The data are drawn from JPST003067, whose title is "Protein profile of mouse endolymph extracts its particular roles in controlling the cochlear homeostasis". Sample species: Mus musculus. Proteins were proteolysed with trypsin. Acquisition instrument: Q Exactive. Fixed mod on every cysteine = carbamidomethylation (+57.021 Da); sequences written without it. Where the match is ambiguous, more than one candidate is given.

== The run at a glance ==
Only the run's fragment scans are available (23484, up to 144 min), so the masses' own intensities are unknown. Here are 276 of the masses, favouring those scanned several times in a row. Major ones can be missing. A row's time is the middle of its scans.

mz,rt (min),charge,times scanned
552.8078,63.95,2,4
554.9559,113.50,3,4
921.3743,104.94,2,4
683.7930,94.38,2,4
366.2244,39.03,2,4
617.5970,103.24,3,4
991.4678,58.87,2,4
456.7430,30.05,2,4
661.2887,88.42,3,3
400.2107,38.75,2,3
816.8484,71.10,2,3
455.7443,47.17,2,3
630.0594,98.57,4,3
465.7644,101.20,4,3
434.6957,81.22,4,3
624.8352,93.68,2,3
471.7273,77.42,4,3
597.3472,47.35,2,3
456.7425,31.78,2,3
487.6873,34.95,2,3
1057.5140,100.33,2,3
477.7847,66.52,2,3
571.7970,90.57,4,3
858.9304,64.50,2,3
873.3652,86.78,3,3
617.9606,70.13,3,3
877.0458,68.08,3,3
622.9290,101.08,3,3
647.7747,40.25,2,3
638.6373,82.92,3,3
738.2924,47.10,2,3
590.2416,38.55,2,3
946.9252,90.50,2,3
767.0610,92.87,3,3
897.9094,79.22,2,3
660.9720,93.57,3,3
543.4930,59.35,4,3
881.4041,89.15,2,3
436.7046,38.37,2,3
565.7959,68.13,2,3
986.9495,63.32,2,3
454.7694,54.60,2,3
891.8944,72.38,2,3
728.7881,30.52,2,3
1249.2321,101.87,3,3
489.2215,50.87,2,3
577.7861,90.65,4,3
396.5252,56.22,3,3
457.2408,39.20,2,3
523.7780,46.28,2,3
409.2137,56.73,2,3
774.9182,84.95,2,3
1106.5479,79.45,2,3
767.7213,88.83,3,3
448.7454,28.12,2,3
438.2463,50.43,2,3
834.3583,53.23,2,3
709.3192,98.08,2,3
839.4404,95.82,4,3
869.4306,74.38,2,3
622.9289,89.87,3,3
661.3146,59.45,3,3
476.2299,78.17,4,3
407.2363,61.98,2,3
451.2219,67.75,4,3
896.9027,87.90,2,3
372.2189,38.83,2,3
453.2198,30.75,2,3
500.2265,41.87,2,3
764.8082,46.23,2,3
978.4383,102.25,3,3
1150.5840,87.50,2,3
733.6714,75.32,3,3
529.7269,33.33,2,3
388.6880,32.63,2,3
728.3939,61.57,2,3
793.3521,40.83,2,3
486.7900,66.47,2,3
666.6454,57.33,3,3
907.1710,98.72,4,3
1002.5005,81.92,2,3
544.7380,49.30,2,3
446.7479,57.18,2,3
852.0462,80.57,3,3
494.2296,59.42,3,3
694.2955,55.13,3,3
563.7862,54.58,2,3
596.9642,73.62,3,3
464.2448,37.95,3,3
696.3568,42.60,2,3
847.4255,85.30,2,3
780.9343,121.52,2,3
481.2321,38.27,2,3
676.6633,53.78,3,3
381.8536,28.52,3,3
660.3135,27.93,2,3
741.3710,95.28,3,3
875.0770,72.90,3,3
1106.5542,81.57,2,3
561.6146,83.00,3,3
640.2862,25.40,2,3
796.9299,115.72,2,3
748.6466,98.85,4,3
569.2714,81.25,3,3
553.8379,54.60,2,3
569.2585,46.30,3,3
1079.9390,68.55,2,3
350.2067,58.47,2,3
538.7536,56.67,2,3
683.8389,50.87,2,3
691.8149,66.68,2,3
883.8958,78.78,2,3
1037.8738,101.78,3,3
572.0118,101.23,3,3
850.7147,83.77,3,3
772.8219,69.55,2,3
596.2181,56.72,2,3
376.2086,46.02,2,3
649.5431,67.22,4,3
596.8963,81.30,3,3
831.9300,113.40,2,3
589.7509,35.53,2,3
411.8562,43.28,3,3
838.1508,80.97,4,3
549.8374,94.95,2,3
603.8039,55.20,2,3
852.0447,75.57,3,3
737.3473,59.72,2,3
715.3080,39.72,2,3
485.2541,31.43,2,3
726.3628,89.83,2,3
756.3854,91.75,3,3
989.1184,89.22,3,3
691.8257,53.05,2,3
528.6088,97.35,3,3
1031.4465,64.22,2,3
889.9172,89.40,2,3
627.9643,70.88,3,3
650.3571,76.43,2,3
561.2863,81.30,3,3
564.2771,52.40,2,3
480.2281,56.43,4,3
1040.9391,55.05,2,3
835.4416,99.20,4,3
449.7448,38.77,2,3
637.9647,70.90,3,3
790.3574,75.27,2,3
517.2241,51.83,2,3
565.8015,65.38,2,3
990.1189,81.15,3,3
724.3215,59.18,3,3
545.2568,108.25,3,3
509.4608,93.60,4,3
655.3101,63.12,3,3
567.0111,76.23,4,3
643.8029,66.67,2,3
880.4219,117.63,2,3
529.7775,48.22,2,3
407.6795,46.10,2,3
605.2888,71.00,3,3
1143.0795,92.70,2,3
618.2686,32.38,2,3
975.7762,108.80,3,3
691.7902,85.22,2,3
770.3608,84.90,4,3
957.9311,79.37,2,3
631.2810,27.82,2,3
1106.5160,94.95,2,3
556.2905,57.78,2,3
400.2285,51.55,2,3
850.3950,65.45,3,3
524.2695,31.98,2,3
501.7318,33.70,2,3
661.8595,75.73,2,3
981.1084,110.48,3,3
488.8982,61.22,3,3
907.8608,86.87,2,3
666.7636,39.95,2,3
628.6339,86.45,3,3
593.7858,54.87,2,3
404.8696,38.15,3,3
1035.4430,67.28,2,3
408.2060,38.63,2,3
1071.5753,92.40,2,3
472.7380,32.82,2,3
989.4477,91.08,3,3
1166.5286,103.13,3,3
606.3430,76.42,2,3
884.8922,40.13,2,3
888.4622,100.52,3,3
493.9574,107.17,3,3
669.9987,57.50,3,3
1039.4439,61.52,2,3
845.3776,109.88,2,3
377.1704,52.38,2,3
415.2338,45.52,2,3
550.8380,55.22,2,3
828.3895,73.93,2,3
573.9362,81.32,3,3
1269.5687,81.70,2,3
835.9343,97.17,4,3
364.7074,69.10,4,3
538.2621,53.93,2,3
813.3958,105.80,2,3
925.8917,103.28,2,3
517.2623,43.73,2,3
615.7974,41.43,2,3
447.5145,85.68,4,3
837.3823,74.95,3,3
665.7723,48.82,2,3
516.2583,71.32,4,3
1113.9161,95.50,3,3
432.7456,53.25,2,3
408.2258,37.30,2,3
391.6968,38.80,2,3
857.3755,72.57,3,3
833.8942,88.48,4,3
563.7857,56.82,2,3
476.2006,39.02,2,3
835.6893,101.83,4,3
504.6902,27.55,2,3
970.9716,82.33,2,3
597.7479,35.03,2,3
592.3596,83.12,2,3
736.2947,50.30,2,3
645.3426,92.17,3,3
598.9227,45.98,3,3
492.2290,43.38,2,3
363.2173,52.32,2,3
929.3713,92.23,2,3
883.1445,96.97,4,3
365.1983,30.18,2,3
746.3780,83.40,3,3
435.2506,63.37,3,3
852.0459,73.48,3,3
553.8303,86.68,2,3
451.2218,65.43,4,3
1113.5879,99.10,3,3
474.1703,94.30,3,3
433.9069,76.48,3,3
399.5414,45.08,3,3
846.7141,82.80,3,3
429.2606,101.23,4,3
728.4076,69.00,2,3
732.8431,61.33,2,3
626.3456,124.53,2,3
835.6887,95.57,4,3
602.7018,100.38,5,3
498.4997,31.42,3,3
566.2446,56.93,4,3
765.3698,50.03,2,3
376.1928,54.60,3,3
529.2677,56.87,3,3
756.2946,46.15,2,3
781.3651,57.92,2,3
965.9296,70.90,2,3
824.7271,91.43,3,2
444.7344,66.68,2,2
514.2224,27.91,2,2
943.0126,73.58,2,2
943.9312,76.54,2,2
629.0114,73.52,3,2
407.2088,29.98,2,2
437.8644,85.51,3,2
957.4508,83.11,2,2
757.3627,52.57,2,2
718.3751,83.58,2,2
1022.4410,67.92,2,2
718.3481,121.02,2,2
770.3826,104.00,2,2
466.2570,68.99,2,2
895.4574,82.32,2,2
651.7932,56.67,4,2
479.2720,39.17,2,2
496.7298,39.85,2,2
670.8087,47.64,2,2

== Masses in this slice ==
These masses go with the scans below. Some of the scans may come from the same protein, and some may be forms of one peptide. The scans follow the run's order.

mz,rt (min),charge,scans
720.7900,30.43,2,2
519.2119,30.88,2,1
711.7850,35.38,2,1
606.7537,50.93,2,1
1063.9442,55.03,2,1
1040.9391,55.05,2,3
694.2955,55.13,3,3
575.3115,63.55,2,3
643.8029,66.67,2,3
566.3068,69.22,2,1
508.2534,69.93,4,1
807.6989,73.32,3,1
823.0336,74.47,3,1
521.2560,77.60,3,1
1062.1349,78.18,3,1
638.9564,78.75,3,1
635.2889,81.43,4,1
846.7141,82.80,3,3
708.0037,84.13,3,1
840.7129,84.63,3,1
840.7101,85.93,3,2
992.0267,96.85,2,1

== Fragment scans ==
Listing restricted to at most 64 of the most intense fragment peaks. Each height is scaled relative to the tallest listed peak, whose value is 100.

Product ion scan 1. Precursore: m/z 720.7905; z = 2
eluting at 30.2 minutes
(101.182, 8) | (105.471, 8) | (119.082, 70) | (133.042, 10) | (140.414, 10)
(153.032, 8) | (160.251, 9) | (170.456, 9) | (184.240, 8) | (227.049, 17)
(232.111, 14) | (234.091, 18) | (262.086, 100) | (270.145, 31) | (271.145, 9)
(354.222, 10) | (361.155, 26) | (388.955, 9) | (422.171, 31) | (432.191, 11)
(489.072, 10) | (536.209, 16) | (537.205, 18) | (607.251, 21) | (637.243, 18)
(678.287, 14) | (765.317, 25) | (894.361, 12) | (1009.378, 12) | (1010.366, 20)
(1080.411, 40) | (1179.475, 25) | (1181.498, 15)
Sequences that fit: {"TCVADESAANCDK": 0.99}
From: Albumin (Alb, P07724)
Fragment matches: {"immonium C(cam)": 133.042, "a2": 234.091, "b2": 262.086, "b3": 361.155, "y3": 422.171, "b4": 432.191, "y4": 536.209, "y5": 607.251, "y6": 678.287, "y7": 765.317, "y8": 894.361, "y9": 1009.378, "y10": 1080.411, "y11": 1179.475}

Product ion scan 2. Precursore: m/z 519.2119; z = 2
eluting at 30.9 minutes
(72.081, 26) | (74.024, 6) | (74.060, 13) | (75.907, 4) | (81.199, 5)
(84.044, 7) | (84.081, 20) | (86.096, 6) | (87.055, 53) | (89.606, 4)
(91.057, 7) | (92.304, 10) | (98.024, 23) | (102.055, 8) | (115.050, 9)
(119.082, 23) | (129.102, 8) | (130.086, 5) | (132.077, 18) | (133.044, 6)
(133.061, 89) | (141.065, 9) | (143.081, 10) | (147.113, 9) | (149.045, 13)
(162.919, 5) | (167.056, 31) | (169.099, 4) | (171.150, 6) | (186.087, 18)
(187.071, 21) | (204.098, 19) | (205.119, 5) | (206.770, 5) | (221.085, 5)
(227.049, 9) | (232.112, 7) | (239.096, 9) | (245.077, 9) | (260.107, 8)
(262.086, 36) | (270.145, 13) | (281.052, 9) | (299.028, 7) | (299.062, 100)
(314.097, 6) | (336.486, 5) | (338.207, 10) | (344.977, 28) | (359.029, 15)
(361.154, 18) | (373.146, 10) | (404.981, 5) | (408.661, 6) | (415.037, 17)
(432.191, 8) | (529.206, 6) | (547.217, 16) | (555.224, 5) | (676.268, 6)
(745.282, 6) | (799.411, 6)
Relative to scan 1, this peptide measures about 403.16 Da lighter. Shared peaks include scan 1's b2, b3 and b4. Moved by the same mass: that scan's y5 to 204.098 (y2 here).
Sequences that fit: {"TCVADESAAN": 0.99}
From: Albumin (Alb, P07724)
Fragment matches: {"immonium V": 72.081, "a1": 74.060, "immonium E-H2O": 84.044, "immonium N": 87.055, "immonium E": 102.055, "y1-H2O": 115.050, "immonium C(cam)": 133.044, "y1": 133.061, "y2-H2O": 186.087, "y2-NH3": 187.071, "y2": 204.098, "b2": 262.086, "b3": 361.154, "b4": 432.191, "b5-H2O": 529.206, "b5": 547.217, "b7-H2O": 745.282}

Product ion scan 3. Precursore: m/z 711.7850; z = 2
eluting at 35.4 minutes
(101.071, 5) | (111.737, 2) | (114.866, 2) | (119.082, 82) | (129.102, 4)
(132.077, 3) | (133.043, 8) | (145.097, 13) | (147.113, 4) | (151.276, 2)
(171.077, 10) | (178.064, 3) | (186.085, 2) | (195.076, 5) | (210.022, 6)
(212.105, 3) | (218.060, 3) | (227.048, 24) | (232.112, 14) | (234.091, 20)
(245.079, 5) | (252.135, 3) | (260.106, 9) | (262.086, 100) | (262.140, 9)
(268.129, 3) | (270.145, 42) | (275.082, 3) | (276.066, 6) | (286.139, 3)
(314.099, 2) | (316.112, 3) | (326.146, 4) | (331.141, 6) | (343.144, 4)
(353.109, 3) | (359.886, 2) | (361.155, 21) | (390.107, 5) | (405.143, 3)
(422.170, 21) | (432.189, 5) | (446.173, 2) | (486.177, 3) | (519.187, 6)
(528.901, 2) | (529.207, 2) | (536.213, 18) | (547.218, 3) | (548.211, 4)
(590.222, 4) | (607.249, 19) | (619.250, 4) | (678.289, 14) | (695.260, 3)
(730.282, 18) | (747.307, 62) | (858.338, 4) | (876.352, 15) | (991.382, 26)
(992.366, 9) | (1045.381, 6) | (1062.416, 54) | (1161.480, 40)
Relative to scan 1, this peptide measures about 18.01 Da lighter. Recurring here: that scan's b2, b3, b4, y3, y4, y5 and y6. Moved by the same mass: that scan's y7 to 747.307, y8 to 876.352, y9 to 991.382, y10 to 1062.416, y11 to 1161.480.
Sequences that fit: {"TCVADES[Dehydrated]AANCDK": 0.90}
From: Albumin (Alb, P07724)
Fragment matches: {"y1-H2O": 129.102, "immonium C(cam)": 133.043, "y1": 147.113, "internal-AN": 186.085, "internal-S[Dehydrated]AA": 212.105, "internal-CV-CO": 232.112, "a2": 234.091, "internal-DE": 245.079, "internal-CV": 260.106, "b2": 262.086, "y2": 262.140, "internal-NC": 275.082, "internal-CD": 276.066, "internal-VAD": 286.139, "internal-DES[Dehydrated]": 314.099, "internal-ADE": 316.112, "internal-S[Dehydrated]AAN": 326.146, "internal-CVA": 331.141, "b3-H2O": 343.144, "b3": 361.155, "internal-NCD": 390.107, "y3-NH3": 405.143, "y3": 422.170, "b4": 432.189, "internal-CVAD": 446.173, "y4-NH3": 519.187, "b5-H2O": 529.207, "y4": 536.213, "b5": 547.218, "y5-NH3": 590.222, "y5": 607.249, "y6": 678.289, "y7-NH3": 730.282, "y7": 747.307, "y8-H2O": 858.338, "y8": 876.352, "y9": 991.382, "y10-NH3": 1045.381, "y10": 1062.416, "y11": 1161.480}

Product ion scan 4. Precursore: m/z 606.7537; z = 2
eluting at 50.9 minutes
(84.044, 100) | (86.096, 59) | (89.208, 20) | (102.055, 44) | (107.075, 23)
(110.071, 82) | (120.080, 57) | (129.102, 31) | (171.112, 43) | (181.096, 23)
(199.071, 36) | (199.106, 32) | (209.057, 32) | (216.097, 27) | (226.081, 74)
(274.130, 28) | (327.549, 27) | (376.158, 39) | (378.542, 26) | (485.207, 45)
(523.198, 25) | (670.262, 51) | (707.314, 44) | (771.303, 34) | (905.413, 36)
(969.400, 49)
Sequences that fit: {"ENPTTFM[Oxidation]GHY": 0.99}
From: Albumin (Alb, P07724)
Fragment matches: {"immonium E-H2O": 84.044, "a1": 102.055, "immonium H": 110.071, "immonium F": 120.080, "internal-PT-CO": 171.112, "internal-PT-H2O": 181.096, "internal-PT": 199.106, "a2": 216.097, "b2-H2O": 226.081, "y3": 376.158, "y8 2+": 485.207, "y4": 523.198, "y5": 670.262, "y6-CH4SO": 707.314, "y6": 771.303, "y8-CH4SO": 905.413, "y8": 969.400}

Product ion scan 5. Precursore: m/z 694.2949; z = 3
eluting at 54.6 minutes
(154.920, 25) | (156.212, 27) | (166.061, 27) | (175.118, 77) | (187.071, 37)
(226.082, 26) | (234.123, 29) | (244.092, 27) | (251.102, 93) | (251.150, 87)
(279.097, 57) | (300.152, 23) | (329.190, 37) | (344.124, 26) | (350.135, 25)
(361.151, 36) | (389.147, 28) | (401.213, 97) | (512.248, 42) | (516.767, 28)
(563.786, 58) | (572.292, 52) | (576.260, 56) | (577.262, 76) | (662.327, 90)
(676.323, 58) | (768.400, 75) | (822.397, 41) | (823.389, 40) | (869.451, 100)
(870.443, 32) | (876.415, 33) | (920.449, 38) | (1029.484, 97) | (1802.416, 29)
Sequences that fit: {"ENYGELADCCTKQE[Dehydrated]PER": 0.35}
From: Albumin (Alb, P07724), if the peptide is right
Fragment matches: {"y1": 175.118, "b2-H2O": 226.082, "b2": 244.092, "internal-YGE": 350.135, "b3-H2O": 389.147, "y3": 401.213, "y4": 512.248, "y6": 768.400, "y7": 869.451, "y8": 1029.484}

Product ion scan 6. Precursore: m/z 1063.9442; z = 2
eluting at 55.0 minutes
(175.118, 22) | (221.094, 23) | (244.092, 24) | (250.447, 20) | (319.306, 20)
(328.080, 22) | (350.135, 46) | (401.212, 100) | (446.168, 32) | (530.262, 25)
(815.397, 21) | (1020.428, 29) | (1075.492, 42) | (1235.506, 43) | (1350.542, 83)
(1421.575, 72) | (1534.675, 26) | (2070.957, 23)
Sequences that fit: {"ENYGELADCCTK[Formyl]QEPER": 0.85}
From: Albumin (Alb, P07724)
Fragment matches: {"y1": 175.118, "internal-YG": 221.094, "b2": 244.092, "internal-YGE": 350.135, "y3": 401.212, "b4-H2O": 446.168, "y4": 530.262, "y8": 1075.492, "y9": 1235.506, "y10": 1350.542, "y11": 1421.575, "y12": 1534.675}

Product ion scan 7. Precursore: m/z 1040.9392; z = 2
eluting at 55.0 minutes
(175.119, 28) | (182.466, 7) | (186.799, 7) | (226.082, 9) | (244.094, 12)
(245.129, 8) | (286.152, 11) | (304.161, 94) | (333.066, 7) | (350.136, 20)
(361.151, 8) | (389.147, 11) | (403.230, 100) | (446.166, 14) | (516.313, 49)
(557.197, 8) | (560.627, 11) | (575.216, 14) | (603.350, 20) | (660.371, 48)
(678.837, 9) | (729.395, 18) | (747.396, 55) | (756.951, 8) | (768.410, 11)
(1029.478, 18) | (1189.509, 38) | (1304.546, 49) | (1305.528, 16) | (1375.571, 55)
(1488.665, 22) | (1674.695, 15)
Relative to scan 6, the neutral mass is about 46.01 Da lighter. The peaks in common include that scan's b2 and y1. Moved by the same mass: scan 6's y8 to 1029.478, y9 to 1189.509, y10 to 1304.546, y11 to 1375.571, y12 to 1488.665.
Sequences that fit: {"ENYGELADCCTKQEPE[Dehydrated]R": 0.55, "ENYGELADCCTKQE[Dehydrated]PER": 0.25, "ENYGELADCCT[Dehydrated]KQEPER": 0.10}
From: Albumin (Alb, P07724)
Fragment matches, taking the likeliest candidate: {"y1": 175.119, "b2-H2O": 226.082, "b2": 244.094, "y2": 286.152, "internal-YGE": 350.136, "b3-H2O": 389.147, "b4-H2O": 446.166, "b5-H2O": 575.216, "y6": 768.410, "y8": 1029.478, "y9": 1189.509, "y10": 1304.546, "y11": 1375.571, "y12": 1488.665, "y14": 1674.695}

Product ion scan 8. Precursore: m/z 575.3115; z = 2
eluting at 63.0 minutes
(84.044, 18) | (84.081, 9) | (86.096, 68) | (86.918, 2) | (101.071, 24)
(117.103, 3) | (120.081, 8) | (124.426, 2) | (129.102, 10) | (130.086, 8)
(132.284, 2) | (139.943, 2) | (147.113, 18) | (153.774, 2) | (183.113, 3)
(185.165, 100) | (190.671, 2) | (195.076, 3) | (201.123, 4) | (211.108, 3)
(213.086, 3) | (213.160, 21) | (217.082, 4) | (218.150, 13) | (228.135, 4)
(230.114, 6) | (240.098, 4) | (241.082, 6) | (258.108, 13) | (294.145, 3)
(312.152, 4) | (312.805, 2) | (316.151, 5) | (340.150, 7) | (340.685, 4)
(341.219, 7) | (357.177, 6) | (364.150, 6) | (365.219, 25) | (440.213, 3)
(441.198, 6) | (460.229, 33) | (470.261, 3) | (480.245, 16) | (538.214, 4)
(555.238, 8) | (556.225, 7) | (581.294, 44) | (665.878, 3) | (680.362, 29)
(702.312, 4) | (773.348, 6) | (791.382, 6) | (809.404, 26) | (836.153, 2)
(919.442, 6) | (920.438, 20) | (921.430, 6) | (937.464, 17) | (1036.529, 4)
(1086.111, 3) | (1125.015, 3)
Sequences that fit: {"LVQEVTDFAK": 0.99}
From: Albumin (Alb, P07724)
Fragment matches: {"immonium E-H2O": 84.044, "immonium K-NH3": 84.081, "immonium L/I": 86.096, "immonium Q": 101.071, "immonium F": 120.081, "y1-H2O": 129.102, "y1-NH3": 130.086, "y1": 147.113, "a2": 185.165, "y2-NH3": 201.123, "b2": 213.160, "internal-TD": 217.082, "y2": 218.150, "internal-VQ": 228.135, "internal-QE-CO": 230.114, "internal-QE-H2O": 240.098, "internal-QE": 258.108, "internal-VTD": 316.151, "y6 2+": 340.685, "b3": 341.219, "internal-VQE": 357.177, "internal-TDF": 364.150, "y3": 365.219, "y8-H2O 2+": 460.229, "b4": 470.261, "y4": 480.245, "y5": 581.294, "y6": 680.362, "y7": 809.404, "y8-NH3": 920.438, "y8": 937.464, "y9": 1036.529}

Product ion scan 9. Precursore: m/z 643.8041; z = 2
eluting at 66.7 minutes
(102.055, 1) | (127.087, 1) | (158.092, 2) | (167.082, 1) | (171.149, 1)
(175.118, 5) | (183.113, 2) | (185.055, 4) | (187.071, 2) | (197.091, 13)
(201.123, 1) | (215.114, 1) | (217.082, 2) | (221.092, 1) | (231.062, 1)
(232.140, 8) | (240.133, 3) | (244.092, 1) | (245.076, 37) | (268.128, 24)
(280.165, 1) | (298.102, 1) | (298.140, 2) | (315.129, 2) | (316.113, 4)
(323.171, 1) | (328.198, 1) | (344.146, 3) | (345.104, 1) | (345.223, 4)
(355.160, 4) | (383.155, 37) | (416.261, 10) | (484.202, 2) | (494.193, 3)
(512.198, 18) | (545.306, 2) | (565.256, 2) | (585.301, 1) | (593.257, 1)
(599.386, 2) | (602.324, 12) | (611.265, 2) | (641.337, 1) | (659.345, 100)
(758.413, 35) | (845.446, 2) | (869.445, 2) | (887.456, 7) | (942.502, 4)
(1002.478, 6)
Sequences that fit: {"DDNPSLPPFER": 0.75}
From: Albumin (Alb, P07724), if the peptide is right
Fragment matches: {"immonium E": 102.055, "y1-NH3": 158.092, "y1": 175.118, "b2": 231.062, "y5 2+": 323.171, "b3": 345.104, "y6": 758.413, "y7": 845.446, "y8": 942.502}

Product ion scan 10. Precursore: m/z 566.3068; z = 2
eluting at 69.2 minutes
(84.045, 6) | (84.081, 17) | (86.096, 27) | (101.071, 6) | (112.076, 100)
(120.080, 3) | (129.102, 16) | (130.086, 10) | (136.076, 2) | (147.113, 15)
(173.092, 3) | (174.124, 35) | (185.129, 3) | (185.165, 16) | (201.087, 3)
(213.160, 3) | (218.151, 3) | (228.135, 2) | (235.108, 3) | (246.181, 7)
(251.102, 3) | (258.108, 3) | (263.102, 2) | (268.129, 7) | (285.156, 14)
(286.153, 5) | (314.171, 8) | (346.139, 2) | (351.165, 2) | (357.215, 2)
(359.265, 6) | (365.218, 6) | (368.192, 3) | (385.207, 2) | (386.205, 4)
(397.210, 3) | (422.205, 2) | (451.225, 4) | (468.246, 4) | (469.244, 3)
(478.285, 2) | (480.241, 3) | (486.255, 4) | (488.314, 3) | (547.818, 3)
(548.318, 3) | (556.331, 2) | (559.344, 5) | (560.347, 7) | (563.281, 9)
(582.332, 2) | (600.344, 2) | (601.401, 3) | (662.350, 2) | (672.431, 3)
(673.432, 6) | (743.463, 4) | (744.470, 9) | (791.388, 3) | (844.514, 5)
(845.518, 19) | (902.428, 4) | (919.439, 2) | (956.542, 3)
Against scan 8, the neutral mass is about 18.01 Da lighter. Shared peaks include scan 8's b2, y1, y2, y3 and y4. Shifted by that mass: scan 8's y5 to 563.281, y6 to 662.350, y7 to 791.388.
Sequences that fit: {"LVQEVT[Dehydrated]DFAK": 0.85}
From: Albumin (Alb, P07724)
Fragment matches: {"immonium E-H2O": 84.045, "immonium K-NH3": 84.081, "immonium L/I": 86.096, "immonium Q": 101.071, "immonium F": 120.080, "y1-H2O": 129.102, "y1-NH3": 130.086, "y1": 147.113, "a2": 185.165, "b2": 213.160, "y2": 218.151, "internal-T[Dehydrated]DF": 346.139, "y3": 365.218, "y8-H2O 2+": 451.225, "y4": 480.241, "y5": 563.281, "y6": 662.350, "y7": 791.388, "y8-NH3": 902.428}

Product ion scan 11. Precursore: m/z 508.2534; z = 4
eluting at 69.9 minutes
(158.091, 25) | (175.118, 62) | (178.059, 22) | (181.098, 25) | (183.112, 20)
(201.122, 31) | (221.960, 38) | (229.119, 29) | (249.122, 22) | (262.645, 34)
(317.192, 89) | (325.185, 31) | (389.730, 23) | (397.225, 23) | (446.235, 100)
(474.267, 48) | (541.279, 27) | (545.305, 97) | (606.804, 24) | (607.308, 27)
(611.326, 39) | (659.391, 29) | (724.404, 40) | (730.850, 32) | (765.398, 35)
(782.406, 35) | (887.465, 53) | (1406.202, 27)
Sequences that fit: {"KENPTTFMGHYLHEVAR": 0.99}
From: Albumin (Alb, P07724)
Fragment matches: {"y1-NH3": 158.091, "y1": 175.118, "y4": 474.267, "y9 2+": 541.279, "y10 2+": 606.804, "y10 2+ M+1": 607.308, "y5": 611.326, "y6": 724.404, "y12 2+": 730.850, "y7": 887.465}

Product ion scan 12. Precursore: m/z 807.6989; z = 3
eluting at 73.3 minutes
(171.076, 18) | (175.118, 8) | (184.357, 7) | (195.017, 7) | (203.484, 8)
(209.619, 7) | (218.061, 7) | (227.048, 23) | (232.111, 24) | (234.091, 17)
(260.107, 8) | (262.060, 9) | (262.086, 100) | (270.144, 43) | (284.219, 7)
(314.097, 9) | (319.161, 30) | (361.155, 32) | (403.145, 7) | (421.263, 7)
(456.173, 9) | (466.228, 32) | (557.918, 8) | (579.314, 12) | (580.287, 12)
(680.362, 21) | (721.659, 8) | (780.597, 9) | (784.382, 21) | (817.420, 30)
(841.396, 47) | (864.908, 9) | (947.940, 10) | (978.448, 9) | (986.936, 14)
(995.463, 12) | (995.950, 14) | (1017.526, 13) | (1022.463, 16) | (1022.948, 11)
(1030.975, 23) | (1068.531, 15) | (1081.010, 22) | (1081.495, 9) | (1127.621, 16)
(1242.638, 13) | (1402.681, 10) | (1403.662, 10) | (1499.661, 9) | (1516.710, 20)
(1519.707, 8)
Sequences that fit: {"TCVADESAANCDKS[Dehydrated]LHTLFGDK": 0.40, "TCVADESAANCD[Dehydrated]KSLHTLFGDK": 0.20}
From: Albumin (Alb, P07724), if the peptide is right
Fragment matches, taking the likeliest candidate: {"internal-CV-CO": 232.111, "a2": 234.091, "internal-CV": 260.107, "b2": 262.086, "y3": 319.161, "b3": 361.155, "internal-ADES": 403.145, "y4": 466.228, "y5": 579.314, "y6": 680.362, "y7": 817.420, "y16-NH3 2+": 864.908, "y18-NH3 2+": 986.936, "y18 2+": 995.463, "y19-NH3 2+": 1022.463, "y19 2+": 1030.975, "y10": 1127.621, "y11": 1242.638, "y12": 1402.681, "y13": 1516.710}

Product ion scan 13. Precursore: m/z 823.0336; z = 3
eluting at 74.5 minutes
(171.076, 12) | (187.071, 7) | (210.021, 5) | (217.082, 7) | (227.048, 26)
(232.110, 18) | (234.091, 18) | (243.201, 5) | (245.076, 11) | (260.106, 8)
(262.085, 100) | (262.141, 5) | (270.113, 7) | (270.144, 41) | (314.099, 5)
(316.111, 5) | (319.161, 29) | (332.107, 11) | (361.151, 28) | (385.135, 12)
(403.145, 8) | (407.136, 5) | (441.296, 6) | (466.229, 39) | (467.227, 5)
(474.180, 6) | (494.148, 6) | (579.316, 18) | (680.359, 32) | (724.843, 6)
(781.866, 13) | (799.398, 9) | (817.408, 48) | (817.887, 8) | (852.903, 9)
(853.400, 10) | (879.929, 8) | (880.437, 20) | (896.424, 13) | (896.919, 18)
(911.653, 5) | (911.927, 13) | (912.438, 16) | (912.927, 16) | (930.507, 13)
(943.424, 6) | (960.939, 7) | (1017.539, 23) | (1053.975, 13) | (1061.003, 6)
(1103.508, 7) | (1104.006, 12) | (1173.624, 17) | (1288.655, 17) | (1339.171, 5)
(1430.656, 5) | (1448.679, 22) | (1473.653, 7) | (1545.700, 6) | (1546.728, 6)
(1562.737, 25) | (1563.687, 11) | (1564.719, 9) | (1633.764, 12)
Against scan 1, this peptide measures about 1026.51 Da heavier. Shared peaks include scan 1's b2 and b3. Moved by the same mass: that scan's y3 to 1448.679 (y12 here), y4 to 1562.737 (y13 here), y5 to 1633.764 (y14 here).
Sequences that fit: {"TCVADESAANCDK[Formyl]SLHTLFGDK": 0.90}
From: Albumin (Alb, P07724)
Fragment matches: {"internal-AD": 187.071, "internal-ES": 217.082, "internal-CV-CO": 232.110, "a2": 234.091, "internal-DE": 245.076, "internal-CV": 260.106, "b2": 262.085, "y2": 262.141, "internal-DES-H2O": 314.099, "internal-ADE": 316.111, "y3": 319.161, "internal-DES": 332.107, "b3": 361.151, "internal-ADES": 403.145, "y4": 466.229, "y5": 579.316, "y6": 680.359, "y12 2+": 724.843, "y13 2+": 781.866, "y7-H2O": 799.398, "y7": 817.408, "y15 2+": 852.903, "y15 2+ M+1": 853.400, "y16 2+": 896.424, "y16 2+ M+1": 896.919, "y8": 930.507, "y17 2+": 960.939, "y9": 1017.539, "y19 2+": 1053.975, "y20 2+": 1103.508, "y20 2+ M+1": 1104.006, "y10": 1173.624, "y11": 1288.655, "y12-H2O": 1430.656, "y12": 1448.679, "y13-NH3": 1545.700, "y13": 1562.737, "y14": 1633.764}

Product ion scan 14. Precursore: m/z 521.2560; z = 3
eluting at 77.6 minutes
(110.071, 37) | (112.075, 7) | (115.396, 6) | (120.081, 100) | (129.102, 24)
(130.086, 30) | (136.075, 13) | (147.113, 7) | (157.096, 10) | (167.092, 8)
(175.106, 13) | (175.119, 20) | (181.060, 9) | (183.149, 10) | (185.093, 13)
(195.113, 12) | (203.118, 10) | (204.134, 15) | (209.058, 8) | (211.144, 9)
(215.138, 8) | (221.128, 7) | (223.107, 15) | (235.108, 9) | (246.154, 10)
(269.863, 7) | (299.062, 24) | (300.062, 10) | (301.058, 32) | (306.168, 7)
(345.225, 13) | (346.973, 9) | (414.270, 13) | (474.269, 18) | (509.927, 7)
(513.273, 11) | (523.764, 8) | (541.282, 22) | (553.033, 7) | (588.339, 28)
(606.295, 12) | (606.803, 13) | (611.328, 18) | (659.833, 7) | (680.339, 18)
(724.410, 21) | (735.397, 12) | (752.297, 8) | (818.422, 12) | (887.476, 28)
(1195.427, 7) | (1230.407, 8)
Compared with scan 11, the neutral mass is about 468.24 Da lighter. Shared peaks include that scan's y1, y4, y5, y6, y7, y9 2+ and y10 2+.
Sequences that fit: {"TTFMGHYLHEVAR": 0.99}
From: Albumin (Alb, P07724)
Fragment matches: {"immonium H": 110.071, "immonium F": 120.081, "immonium Y": 136.075, "a2": 175.106, "y1": 175.119, "b2-H2O": 185.093, "y2": 246.154, "y5 2+": 306.168, "y3": 345.225, "y4": 474.269, "y9 2+": 541.282, "y10 2+": 606.803, "y5": 611.328, "y11 2+": 680.339, "y6": 724.410, "y7": 887.476}

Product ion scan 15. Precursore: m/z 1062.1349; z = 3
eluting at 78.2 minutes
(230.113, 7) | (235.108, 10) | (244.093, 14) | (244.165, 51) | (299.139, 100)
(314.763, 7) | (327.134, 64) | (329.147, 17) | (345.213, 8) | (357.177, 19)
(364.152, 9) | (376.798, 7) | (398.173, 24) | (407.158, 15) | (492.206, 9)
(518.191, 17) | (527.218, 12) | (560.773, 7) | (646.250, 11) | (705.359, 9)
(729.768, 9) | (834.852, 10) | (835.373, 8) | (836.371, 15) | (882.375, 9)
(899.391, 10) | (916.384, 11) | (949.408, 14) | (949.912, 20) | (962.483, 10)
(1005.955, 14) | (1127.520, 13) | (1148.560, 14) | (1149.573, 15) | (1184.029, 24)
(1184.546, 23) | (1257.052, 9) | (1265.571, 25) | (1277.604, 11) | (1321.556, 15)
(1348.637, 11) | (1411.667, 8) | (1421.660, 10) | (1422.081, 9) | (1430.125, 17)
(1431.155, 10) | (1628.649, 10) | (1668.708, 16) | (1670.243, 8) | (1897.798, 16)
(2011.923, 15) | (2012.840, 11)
Sequences that fit: {"YYAEQYNEILTQCCAEADKESCLTPK": 0.99}
From: Albumin (Alb, P07724)
Fragment matches: {"internal-TQ": 230.113, "internal-YA": 235.108, "internal-NE": 244.093, "y2": 244.165, "a2": 299.139, "b2": 327.134, "internal-AEQ": 329.147, "y3": 345.213, "internal-NEI": 357.177, "internal-YAE": 364.152, "b3": 398.173, "internal-YNE": 407.158, "internal-YAEQ": 492.206, "b4": 527.218, "y6": 705.359, "y14 2+": 834.852, "y16 2+": 949.408, "y16 2+ M+1": 949.912, "y8": 962.483, "y17 2+": 1005.955, "y10": 1148.560, "y10 M+1": 1149.573, "y20 2+": 1184.029, "y21-NH3 2+": 1257.052, "y21 2+": 1265.571, "y11": 1277.604, "y12": 1348.637, "y14": 1668.708, "y16": 1897.798}

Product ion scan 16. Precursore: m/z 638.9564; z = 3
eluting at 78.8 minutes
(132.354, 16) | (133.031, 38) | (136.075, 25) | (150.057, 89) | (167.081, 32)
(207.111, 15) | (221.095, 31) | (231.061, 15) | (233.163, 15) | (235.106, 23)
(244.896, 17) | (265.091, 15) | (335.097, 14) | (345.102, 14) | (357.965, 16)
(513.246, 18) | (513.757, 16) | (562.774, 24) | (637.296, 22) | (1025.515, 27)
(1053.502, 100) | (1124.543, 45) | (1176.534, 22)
Sequences that fit: {"DDNPSLPPFERPEAEAM": 0.90}
From: Albumin (Alb, P07724)
Fragment matches: {"y1": 150.057, "y2": 221.095, "b2": 231.061, "b3": 345.102, "y11 2+": 637.296, "y10": 1176.534}

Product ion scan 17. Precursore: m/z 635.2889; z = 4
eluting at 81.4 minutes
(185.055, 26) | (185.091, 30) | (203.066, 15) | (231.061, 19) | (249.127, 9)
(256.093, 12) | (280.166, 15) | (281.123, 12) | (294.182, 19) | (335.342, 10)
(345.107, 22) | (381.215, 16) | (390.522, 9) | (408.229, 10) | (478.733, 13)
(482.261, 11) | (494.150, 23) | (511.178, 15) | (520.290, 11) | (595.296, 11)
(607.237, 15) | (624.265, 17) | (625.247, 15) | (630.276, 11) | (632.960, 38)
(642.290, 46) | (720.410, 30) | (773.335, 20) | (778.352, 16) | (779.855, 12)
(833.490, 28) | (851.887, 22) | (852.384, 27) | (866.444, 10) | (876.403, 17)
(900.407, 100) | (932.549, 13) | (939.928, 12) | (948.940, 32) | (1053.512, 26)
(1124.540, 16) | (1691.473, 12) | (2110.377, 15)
Relative to scan 16, the neutral mass is about 623.28 Da heavier. Recurring here: scan 16's b2 and b3. Shifted by that mass: that scan's y1 to 773.335 (y6 here).
Sequences that fit: {"DDNPSLPPFERPEAEAMCTSFK": 0.99}
From: Albumin (Alb, P07724)
Fragment matches: {"internal-PS": 185.091, "a2": 203.066, "b2": 231.061, "y2": 294.182, "b3": 345.107, "y3": 381.215, "y4": 482.261, "b5-H2O": 511.178, "b6-H2O": 624.265, "b6-NH3": 625.247, "y16 3+": 632.960, "y5": 642.290, "y6": 773.335, "y13 2+": 778.352, "y14 2+": 851.887, "y14 2+ M+1": 852.384, "y15 2+": 900.407, "b17-H2O 2+": 939.928, "b17 2+": 948.940}

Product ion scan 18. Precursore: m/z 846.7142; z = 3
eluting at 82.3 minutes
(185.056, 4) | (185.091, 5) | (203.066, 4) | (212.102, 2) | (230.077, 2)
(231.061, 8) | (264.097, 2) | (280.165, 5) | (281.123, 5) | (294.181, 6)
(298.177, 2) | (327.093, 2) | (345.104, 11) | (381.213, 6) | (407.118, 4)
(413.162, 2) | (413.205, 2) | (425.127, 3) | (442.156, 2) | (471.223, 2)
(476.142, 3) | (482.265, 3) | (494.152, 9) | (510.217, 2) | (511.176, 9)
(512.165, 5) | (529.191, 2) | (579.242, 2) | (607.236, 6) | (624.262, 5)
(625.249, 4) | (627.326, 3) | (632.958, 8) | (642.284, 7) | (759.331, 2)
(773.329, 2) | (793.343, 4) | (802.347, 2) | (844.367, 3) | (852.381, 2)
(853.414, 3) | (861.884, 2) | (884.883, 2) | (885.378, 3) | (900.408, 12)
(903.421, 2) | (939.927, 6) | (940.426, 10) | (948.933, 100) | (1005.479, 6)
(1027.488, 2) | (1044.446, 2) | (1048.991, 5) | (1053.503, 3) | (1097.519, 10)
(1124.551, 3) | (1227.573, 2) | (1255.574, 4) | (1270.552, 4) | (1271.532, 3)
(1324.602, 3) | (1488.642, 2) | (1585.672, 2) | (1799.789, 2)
Same neutral mass as scan 17, in a different charge state. Shared peaks include that scan's b2, b3, b17 2+, y2, y3, y4, y6 and y15 2+.
Sequences that fit: {"DDNPSLPPFERPEAEAMCTSFK": 0.99}
From: Albumin (Alb, P07724)
Fragment matches: {"internal-PS": 185.091, "a2": 203.066, "internal-NP": 212.102, "internal-DN": 230.077, "b2": 231.061, "internal-PSL-H2O": 280.165, "y2": 294.181, "internal-PSL": 298.177, "b3-H2O": 327.093, "b3": 345.104, "y3": 381.213, "b4-NH3": 425.127, "b4": 442.156, "internal-PPFE": 471.223, "y4": 482.265, "b5-H2O": 511.176, "b5-NH3": 512.165, "b5": 529.191, "b6-H2O": 624.262, "b6-NH3": 625.249, "internal-PPFER": 627.326, "y6": 773.329, "y7": 844.367, "y15 2+": 900.408, "b17-H2O 2+": 939.927, "b17-H2O 2+ M+1": 940.426, "b17 2+": 948.933, "y17 2+": 1005.479, "y9": 1044.446, "y18 2+": 1048.991, "y19 2+": 1097.519, "y11": 1270.552, "y15": 1799.789}

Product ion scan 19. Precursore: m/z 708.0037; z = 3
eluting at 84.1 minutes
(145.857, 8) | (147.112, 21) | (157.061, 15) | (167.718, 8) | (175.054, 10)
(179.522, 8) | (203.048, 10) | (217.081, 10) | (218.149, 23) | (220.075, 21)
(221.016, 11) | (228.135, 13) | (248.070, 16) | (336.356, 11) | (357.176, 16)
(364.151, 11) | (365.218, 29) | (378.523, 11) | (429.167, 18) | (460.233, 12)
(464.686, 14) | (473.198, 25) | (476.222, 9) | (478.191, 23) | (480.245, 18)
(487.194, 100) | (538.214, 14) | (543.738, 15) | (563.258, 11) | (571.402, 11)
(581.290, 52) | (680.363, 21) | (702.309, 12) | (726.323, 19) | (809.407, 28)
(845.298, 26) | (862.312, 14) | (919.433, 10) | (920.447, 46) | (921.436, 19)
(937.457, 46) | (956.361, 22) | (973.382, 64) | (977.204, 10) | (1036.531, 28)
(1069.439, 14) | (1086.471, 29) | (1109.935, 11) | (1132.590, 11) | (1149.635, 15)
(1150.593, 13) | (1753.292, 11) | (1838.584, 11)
Relative to scan 10, the neutral mass is about 990.39 Da heavier. The peaks in common include that scan's y1, y2, y3 and y4.
Sequences that fit: {"CSYDE[Dehydrated]HAKLVQEVTDFAK": 0.55, "CSYD[Dehydrated]EHAKLVQEVTDFAK": 0.25}
From: Albumin (Alb, P07724)
Fragment matches, taking the likeliest candidate: {"y1": 147.112, "internal-TD": 217.081, "y2": 218.149, "a2": 220.075, "internal-VQ": 228.135, "b2": 248.070, "internal-VQE": 357.176, "internal-TDF": 364.151, "y3": 365.218, "y8-H2O 2+": 460.233, "b8-H2O 2+": 478.191, "y4": 480.245, "b8 2+": 487.194, "b9 2+": 543.738, "y5": 581.290, "y6": 680.363, "y7": 809.407, "b7": 845.298, "y8-NH3": 920.447, "y8": 937.457, "b8-NH3": 956.361, "b8": 973.382, "y9": 1036.531, "b9-NH3": 1069.439, "b9": 1086.471, "y10-NH3": 1132.590}

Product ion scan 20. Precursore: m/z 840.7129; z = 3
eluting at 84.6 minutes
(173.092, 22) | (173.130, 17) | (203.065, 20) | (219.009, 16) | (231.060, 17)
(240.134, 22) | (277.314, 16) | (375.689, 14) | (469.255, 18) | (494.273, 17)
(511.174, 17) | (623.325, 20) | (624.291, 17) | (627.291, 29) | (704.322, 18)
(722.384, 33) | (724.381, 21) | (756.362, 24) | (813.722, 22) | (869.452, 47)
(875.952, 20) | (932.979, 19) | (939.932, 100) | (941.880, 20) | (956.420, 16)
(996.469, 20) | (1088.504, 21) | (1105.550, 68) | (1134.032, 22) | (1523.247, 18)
Sequences that fit: {"DDNPSLPPFERPEAEAMCTS[Dehydrated]FK": 0.20, "DDNPSLPPFERPEAEAMCT[Dehydrated]SFK": 0.10}
From: Albumin (Alb, P07724), if the peptide is right
Fragment matches, taking the likeliest candidate: {"a2": 203.065, "b2": 231.060, "b5-H2O": 511.174, "y5": 624.291, "internal-PPFERP": 724.381, "internal-PFERPE": 756.362, "y16 2+": 939.932, "y17 2+": 996.469, "y19 2+": 1088.504}

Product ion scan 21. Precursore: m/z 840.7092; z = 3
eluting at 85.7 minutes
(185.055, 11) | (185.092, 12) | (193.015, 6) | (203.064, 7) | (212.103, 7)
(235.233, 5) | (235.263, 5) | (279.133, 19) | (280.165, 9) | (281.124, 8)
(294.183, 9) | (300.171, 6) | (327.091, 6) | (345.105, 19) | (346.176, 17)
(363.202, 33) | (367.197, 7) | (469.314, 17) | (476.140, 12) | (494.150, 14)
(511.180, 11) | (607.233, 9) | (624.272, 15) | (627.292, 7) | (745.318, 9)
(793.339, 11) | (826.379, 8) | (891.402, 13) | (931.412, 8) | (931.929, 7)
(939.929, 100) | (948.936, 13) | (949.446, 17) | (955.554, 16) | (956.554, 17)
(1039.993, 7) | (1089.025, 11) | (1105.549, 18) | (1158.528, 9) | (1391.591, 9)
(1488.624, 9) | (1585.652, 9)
Sequences that fit: {"DDNPSLPPFERPEAEAMCTS[Dehydrated]FK": 0.35}
From: Albumin (Alb, P07724), if the peptide is right
Fragment matches: {"internal-PS": 185.092, "a2": 203.064, "internal-NP": 212.103, "y2": 294.183, "b3-H2O": 327.091, "b3": 345.105, "y3-NH3": 346.176, "y3": 363.202, "b5-H2O": 511.180, "y5": 624.272, "y15 2+": 891.402, "y16-NH3 2+": 931.412, "y16 2+": 939.929, "b17 2+": 948.936, "b17 2+ M+1": 949.446, "y18 2+": 1039.993, "y12-NH3": 1391.591}

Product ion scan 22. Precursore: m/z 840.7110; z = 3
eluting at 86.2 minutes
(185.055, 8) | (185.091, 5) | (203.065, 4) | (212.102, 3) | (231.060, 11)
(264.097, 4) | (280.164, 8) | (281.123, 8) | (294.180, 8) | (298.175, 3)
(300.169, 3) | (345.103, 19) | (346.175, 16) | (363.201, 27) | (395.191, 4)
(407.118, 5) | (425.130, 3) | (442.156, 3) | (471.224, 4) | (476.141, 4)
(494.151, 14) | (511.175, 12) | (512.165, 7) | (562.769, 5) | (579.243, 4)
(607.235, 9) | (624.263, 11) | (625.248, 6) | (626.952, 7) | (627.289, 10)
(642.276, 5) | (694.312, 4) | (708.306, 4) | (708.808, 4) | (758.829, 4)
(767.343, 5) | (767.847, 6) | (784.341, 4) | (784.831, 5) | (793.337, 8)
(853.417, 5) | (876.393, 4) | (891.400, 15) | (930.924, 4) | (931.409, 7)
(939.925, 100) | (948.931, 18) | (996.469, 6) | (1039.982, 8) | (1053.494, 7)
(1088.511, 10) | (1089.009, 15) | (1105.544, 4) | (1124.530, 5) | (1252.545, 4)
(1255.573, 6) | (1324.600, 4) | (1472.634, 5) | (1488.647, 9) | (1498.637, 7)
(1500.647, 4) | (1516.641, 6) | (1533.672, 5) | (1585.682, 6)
Sequences that fit: {"DDNPSLPPFERPEAEAMCTS[Dehydrated]FK": 0.35}
From: Albumin (Alb, P07724), if the peptide is right
Fragment matches: {"internal-PS": 185.091, "a2": 203.065, "internal-NP": 212.102, "b2": 231.060, "internal-PSL-H2O": 280.164, "y2": 294.180, "internal-PSL": 298.175, "b3": 345.103, "y3-NH3": 346.175, "y3": 363.201, "b4-NH3": 425.130, "b4": 442.156, "internal-PPFE": 471.224, "b5-H2O": 511.175, "b5-NH3": 512.165, "b6-H2O": 624.263, "b6-NH3": 625.248, "b6": 642.276, "y15 2+": 891.400, "y16-H2O 2+": 930.924, "y16-NH3 2+": 931.409, "y16 2+": 939.925, "b17 2+": 948.931, "y17 2+": 996.469, "y18 2+": 1039.982, "y19 2+": 1088.511, "y19 2+ M+1": 1089.009}

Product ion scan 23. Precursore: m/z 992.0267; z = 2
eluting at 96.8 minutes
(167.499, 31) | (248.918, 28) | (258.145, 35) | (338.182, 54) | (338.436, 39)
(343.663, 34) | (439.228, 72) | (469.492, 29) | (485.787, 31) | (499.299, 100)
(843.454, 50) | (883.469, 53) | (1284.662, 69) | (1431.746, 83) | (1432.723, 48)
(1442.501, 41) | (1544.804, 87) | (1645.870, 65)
Sequences that fit: {"SLHTLFGDK[Formyl]LCAIPNLR": 0.35}
From: Albumin (Alb, P07724), if the peptide is right
Fragment matches: {"b3": 338.182, "b4": 439.228, "y4": 499.299, "y7": 843.454, "y15-NH3 2+": 883.469, "y11": 1284.662, "y12": 1431.746, "y13": 1544.804, "y14": 1645.870}

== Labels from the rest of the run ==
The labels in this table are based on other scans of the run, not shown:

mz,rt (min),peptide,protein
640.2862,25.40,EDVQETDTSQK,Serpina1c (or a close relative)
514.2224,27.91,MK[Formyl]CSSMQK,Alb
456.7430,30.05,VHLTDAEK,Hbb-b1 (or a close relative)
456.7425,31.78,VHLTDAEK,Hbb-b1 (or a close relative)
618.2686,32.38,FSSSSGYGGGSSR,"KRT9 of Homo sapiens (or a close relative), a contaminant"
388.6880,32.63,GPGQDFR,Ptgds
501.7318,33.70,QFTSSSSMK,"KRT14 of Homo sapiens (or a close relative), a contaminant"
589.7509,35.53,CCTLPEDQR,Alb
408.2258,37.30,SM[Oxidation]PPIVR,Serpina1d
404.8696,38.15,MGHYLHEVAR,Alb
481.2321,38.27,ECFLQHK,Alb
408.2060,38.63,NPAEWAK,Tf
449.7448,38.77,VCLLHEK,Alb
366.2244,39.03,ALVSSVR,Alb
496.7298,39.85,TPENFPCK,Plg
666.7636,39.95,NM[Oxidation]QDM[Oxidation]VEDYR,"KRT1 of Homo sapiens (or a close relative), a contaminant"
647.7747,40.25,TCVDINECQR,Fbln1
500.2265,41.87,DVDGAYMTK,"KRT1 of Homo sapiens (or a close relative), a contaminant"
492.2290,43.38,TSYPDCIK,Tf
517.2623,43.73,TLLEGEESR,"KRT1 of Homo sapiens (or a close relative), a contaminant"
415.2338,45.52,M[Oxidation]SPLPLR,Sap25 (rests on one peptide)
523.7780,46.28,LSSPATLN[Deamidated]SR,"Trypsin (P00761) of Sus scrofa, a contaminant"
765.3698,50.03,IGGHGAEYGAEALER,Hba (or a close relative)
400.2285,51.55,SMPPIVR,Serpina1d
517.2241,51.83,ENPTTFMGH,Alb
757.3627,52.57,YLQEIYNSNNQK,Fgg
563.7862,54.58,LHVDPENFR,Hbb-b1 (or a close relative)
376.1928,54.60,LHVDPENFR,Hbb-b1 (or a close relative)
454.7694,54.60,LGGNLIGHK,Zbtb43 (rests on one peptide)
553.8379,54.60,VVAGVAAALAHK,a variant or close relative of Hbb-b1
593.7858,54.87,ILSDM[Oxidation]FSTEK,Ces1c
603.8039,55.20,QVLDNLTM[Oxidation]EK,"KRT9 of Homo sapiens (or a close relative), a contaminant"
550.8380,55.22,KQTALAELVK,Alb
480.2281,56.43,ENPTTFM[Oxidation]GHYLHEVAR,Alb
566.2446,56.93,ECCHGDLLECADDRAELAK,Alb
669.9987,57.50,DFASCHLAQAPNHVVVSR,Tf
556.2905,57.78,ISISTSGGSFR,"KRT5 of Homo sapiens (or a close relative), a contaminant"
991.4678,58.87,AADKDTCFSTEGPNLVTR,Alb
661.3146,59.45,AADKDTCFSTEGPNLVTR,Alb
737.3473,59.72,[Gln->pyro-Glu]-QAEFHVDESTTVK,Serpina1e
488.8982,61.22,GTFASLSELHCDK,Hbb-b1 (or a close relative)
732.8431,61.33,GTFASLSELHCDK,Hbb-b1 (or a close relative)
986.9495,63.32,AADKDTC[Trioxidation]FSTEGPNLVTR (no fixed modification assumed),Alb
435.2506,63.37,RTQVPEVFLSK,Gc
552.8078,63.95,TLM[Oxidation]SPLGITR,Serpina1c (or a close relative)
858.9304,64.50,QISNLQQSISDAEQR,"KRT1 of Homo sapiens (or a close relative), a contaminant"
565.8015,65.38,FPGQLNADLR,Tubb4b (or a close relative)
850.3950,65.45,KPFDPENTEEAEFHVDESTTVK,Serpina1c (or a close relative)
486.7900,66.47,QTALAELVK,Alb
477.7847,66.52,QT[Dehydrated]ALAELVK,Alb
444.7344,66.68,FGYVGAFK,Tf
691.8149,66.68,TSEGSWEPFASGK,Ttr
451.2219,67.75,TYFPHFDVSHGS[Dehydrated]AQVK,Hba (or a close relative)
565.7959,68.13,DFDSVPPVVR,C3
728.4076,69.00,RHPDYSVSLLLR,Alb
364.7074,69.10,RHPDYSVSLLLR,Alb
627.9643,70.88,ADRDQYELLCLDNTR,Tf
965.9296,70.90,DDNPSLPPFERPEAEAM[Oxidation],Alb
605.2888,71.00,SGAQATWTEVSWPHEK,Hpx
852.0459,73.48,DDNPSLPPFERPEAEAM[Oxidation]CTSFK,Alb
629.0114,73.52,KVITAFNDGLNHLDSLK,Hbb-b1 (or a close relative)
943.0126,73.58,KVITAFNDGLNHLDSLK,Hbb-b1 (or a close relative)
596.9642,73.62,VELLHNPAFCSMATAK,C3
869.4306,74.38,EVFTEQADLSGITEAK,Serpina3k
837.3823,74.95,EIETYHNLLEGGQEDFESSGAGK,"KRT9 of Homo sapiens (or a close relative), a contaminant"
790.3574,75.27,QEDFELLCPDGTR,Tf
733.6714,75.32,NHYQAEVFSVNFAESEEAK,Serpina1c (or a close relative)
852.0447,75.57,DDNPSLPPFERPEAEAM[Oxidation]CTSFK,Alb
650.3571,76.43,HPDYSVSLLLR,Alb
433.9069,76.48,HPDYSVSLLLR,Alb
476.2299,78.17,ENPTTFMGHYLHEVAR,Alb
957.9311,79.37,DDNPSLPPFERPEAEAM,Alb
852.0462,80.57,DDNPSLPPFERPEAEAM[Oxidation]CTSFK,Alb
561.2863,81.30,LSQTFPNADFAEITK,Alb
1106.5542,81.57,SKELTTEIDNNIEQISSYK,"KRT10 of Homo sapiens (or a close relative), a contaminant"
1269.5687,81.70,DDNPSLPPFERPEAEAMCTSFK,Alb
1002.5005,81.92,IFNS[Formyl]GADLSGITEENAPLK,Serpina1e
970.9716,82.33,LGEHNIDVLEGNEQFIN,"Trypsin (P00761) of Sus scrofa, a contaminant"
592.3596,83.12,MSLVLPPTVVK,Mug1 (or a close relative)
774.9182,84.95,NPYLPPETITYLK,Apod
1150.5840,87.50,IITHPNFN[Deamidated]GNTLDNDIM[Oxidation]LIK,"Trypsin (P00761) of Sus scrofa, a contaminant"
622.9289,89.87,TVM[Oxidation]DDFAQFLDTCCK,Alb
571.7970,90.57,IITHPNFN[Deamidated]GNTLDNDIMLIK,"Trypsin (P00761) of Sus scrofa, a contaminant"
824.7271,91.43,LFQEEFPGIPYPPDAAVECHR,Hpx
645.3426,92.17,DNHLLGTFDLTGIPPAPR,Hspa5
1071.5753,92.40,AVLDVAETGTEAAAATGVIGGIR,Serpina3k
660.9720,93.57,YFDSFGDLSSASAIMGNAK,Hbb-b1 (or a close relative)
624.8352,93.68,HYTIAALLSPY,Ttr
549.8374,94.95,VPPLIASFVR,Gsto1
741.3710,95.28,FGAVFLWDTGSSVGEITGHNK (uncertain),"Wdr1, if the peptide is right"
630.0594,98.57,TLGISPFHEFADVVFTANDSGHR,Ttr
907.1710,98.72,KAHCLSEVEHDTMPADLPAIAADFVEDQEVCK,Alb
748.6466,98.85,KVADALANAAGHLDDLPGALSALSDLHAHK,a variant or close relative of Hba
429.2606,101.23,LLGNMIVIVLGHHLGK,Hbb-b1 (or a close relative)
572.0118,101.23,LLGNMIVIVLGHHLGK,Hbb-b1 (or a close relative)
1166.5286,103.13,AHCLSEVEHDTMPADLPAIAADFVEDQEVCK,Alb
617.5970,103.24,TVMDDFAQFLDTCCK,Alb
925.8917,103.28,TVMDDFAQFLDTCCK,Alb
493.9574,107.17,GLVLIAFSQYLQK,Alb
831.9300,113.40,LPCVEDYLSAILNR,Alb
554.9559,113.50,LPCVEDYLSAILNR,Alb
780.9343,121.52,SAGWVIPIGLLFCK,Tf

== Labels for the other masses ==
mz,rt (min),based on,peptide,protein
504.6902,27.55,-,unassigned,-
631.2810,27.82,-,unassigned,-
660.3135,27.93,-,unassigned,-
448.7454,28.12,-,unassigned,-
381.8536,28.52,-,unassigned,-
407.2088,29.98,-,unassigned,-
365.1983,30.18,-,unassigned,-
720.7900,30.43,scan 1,TCVADESAANCDK,Alb
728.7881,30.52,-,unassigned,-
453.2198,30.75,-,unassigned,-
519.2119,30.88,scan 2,TCVADESAAN,Alb
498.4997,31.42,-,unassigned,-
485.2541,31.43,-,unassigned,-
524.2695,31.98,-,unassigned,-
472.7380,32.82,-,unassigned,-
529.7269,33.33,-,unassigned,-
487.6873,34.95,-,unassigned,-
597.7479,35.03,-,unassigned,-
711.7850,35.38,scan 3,TCVADES[Dehydrated]AANCDK,Alb
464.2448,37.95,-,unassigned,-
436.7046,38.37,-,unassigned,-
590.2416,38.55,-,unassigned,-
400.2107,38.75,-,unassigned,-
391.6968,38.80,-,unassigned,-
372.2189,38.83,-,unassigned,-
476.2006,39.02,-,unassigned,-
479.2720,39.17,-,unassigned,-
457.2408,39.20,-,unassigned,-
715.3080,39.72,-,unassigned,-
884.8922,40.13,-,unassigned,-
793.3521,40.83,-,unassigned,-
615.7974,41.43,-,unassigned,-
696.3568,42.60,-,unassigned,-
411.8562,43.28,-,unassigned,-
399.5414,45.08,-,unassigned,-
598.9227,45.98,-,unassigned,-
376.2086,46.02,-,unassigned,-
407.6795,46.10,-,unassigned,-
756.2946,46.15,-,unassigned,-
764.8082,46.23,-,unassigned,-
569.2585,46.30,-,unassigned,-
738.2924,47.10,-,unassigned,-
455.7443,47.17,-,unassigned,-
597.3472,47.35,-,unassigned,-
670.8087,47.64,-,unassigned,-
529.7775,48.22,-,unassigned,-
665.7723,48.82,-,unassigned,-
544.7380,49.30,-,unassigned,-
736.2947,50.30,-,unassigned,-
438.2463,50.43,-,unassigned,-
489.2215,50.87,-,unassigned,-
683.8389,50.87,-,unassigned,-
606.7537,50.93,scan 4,ENPTTFM[Oxidation]GHY,Alb
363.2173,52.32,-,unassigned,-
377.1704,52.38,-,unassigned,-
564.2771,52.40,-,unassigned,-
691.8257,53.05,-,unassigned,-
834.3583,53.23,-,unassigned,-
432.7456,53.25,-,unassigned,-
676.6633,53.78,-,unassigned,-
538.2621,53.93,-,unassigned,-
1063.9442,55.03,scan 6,ENYGELADCCTK[Formyl]QEPER,Alb
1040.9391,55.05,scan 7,ENYGELADCCTKQEPE[Dehydrated]R (site uncertain),Alb
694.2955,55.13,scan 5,ENYGELADCCTKQE[Dehydrated]PER (only a guess),"Alb, if the peptide is right"
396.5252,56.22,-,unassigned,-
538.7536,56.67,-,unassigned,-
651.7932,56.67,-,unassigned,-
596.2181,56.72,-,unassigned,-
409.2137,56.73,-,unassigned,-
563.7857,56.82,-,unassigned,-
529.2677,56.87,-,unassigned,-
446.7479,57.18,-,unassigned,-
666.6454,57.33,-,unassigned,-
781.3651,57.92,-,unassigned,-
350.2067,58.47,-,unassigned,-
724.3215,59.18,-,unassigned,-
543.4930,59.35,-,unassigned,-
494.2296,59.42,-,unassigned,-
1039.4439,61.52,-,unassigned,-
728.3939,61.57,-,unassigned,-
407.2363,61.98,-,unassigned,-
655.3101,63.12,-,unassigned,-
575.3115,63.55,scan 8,LVQEVTDFAK,Alb
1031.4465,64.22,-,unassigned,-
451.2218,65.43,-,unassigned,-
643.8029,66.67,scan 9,DDNPSLPPFER (uncertain),"Alb, if the peptide is right"
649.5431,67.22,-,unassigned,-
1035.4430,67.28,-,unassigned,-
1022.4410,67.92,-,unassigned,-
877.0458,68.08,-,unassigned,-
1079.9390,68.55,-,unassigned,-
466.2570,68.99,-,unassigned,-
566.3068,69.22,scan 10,LVQEVT[Dehydrated]DFAK,Alb
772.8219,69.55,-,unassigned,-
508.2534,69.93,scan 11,KENPTTFMGHYLHEVAR,Alb
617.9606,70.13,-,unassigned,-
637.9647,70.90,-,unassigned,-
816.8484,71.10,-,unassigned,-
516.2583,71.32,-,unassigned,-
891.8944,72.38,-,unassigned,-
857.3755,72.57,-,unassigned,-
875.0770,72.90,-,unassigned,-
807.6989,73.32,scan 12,TCVADESAANCDKS[Dehydrated]LHTLFGDK (only a guess),"Alb, if the peptide is right"
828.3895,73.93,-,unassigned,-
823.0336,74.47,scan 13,TCVADESAANCDK[Formyl]SLHTLFGDK,Alb
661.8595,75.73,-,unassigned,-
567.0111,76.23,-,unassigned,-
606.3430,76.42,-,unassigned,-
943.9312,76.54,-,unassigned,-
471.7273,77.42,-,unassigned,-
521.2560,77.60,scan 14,TTFMGHYLHEVAR,Alb
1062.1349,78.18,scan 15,YYAEQYNEILTQCCAEADKESCLTPK,Alb
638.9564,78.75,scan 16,DDNPSLPPFERPEAEAM,Alb
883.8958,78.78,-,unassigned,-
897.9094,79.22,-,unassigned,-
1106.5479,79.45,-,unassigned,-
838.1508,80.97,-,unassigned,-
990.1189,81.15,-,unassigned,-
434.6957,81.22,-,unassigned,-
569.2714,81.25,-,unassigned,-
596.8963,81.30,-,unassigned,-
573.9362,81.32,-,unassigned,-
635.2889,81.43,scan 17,DDNPSLPPFERPEAEAMCTSFK,Alb
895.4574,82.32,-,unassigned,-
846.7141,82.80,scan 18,DDNPSLPPFERPEAEAMCTSFK,Alb
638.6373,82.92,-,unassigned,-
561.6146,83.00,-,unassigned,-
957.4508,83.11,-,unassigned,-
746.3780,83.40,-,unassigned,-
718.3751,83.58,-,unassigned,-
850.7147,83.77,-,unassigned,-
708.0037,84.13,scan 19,CSYDE[Dehydrated]HAKLVQEVTDFAK (site uncertain),Alb
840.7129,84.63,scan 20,DDNPSLPPFERPEAEAMCTS[Dehydrated]FK (only a guess),"Alb, if the peptide is right"
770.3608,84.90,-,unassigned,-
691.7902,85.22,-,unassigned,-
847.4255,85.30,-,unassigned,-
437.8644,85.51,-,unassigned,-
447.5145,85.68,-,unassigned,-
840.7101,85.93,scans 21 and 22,DDNPSLPPFERPEAEAMCTS[Dehydrated]FK (only a guess),"Alb, if the peptide is right"
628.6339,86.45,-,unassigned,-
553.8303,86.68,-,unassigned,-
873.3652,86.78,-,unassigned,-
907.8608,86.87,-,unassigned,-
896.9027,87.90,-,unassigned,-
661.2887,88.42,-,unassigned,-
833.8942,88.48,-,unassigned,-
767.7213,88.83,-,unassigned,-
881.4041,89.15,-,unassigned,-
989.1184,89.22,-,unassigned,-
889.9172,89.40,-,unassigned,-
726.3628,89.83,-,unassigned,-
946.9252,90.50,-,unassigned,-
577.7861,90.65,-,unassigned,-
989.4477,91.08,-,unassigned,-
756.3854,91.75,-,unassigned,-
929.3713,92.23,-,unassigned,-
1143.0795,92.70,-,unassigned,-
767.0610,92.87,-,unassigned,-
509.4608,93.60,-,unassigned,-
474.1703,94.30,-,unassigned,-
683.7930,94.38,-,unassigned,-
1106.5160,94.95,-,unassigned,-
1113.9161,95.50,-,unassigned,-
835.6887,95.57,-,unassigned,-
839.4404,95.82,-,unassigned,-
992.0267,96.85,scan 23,SLHTLFGDK[Formyl]LCAIPNLR (only a guess),"Alb, if the peptide is right"
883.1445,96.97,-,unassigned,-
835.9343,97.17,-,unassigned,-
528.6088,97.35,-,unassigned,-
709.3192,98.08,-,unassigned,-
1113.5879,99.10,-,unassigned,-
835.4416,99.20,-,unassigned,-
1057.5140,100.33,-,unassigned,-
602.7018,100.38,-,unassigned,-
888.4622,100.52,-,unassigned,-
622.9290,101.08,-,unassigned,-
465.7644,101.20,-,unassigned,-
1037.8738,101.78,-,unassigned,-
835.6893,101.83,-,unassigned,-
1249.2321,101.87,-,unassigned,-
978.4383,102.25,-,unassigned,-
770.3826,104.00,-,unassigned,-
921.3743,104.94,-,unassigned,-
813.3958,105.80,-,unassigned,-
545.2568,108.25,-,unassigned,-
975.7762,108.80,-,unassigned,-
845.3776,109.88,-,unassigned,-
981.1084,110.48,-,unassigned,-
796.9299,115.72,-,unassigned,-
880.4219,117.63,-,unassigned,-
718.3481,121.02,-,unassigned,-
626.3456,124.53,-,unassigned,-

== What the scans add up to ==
- Scans 1, 2, 3, 4, 6, 7, 8, 10, 11, 13, 14, 15, 16, 17, 18 and 19: 12 peptides of Albumin (Alb, P07724). These scans cover residues 58-97, 106-122, 131-168 and 180-205 of its 608 residues. Scans 5, 9, 12, 20, 21, 22 and 23 may belong here too.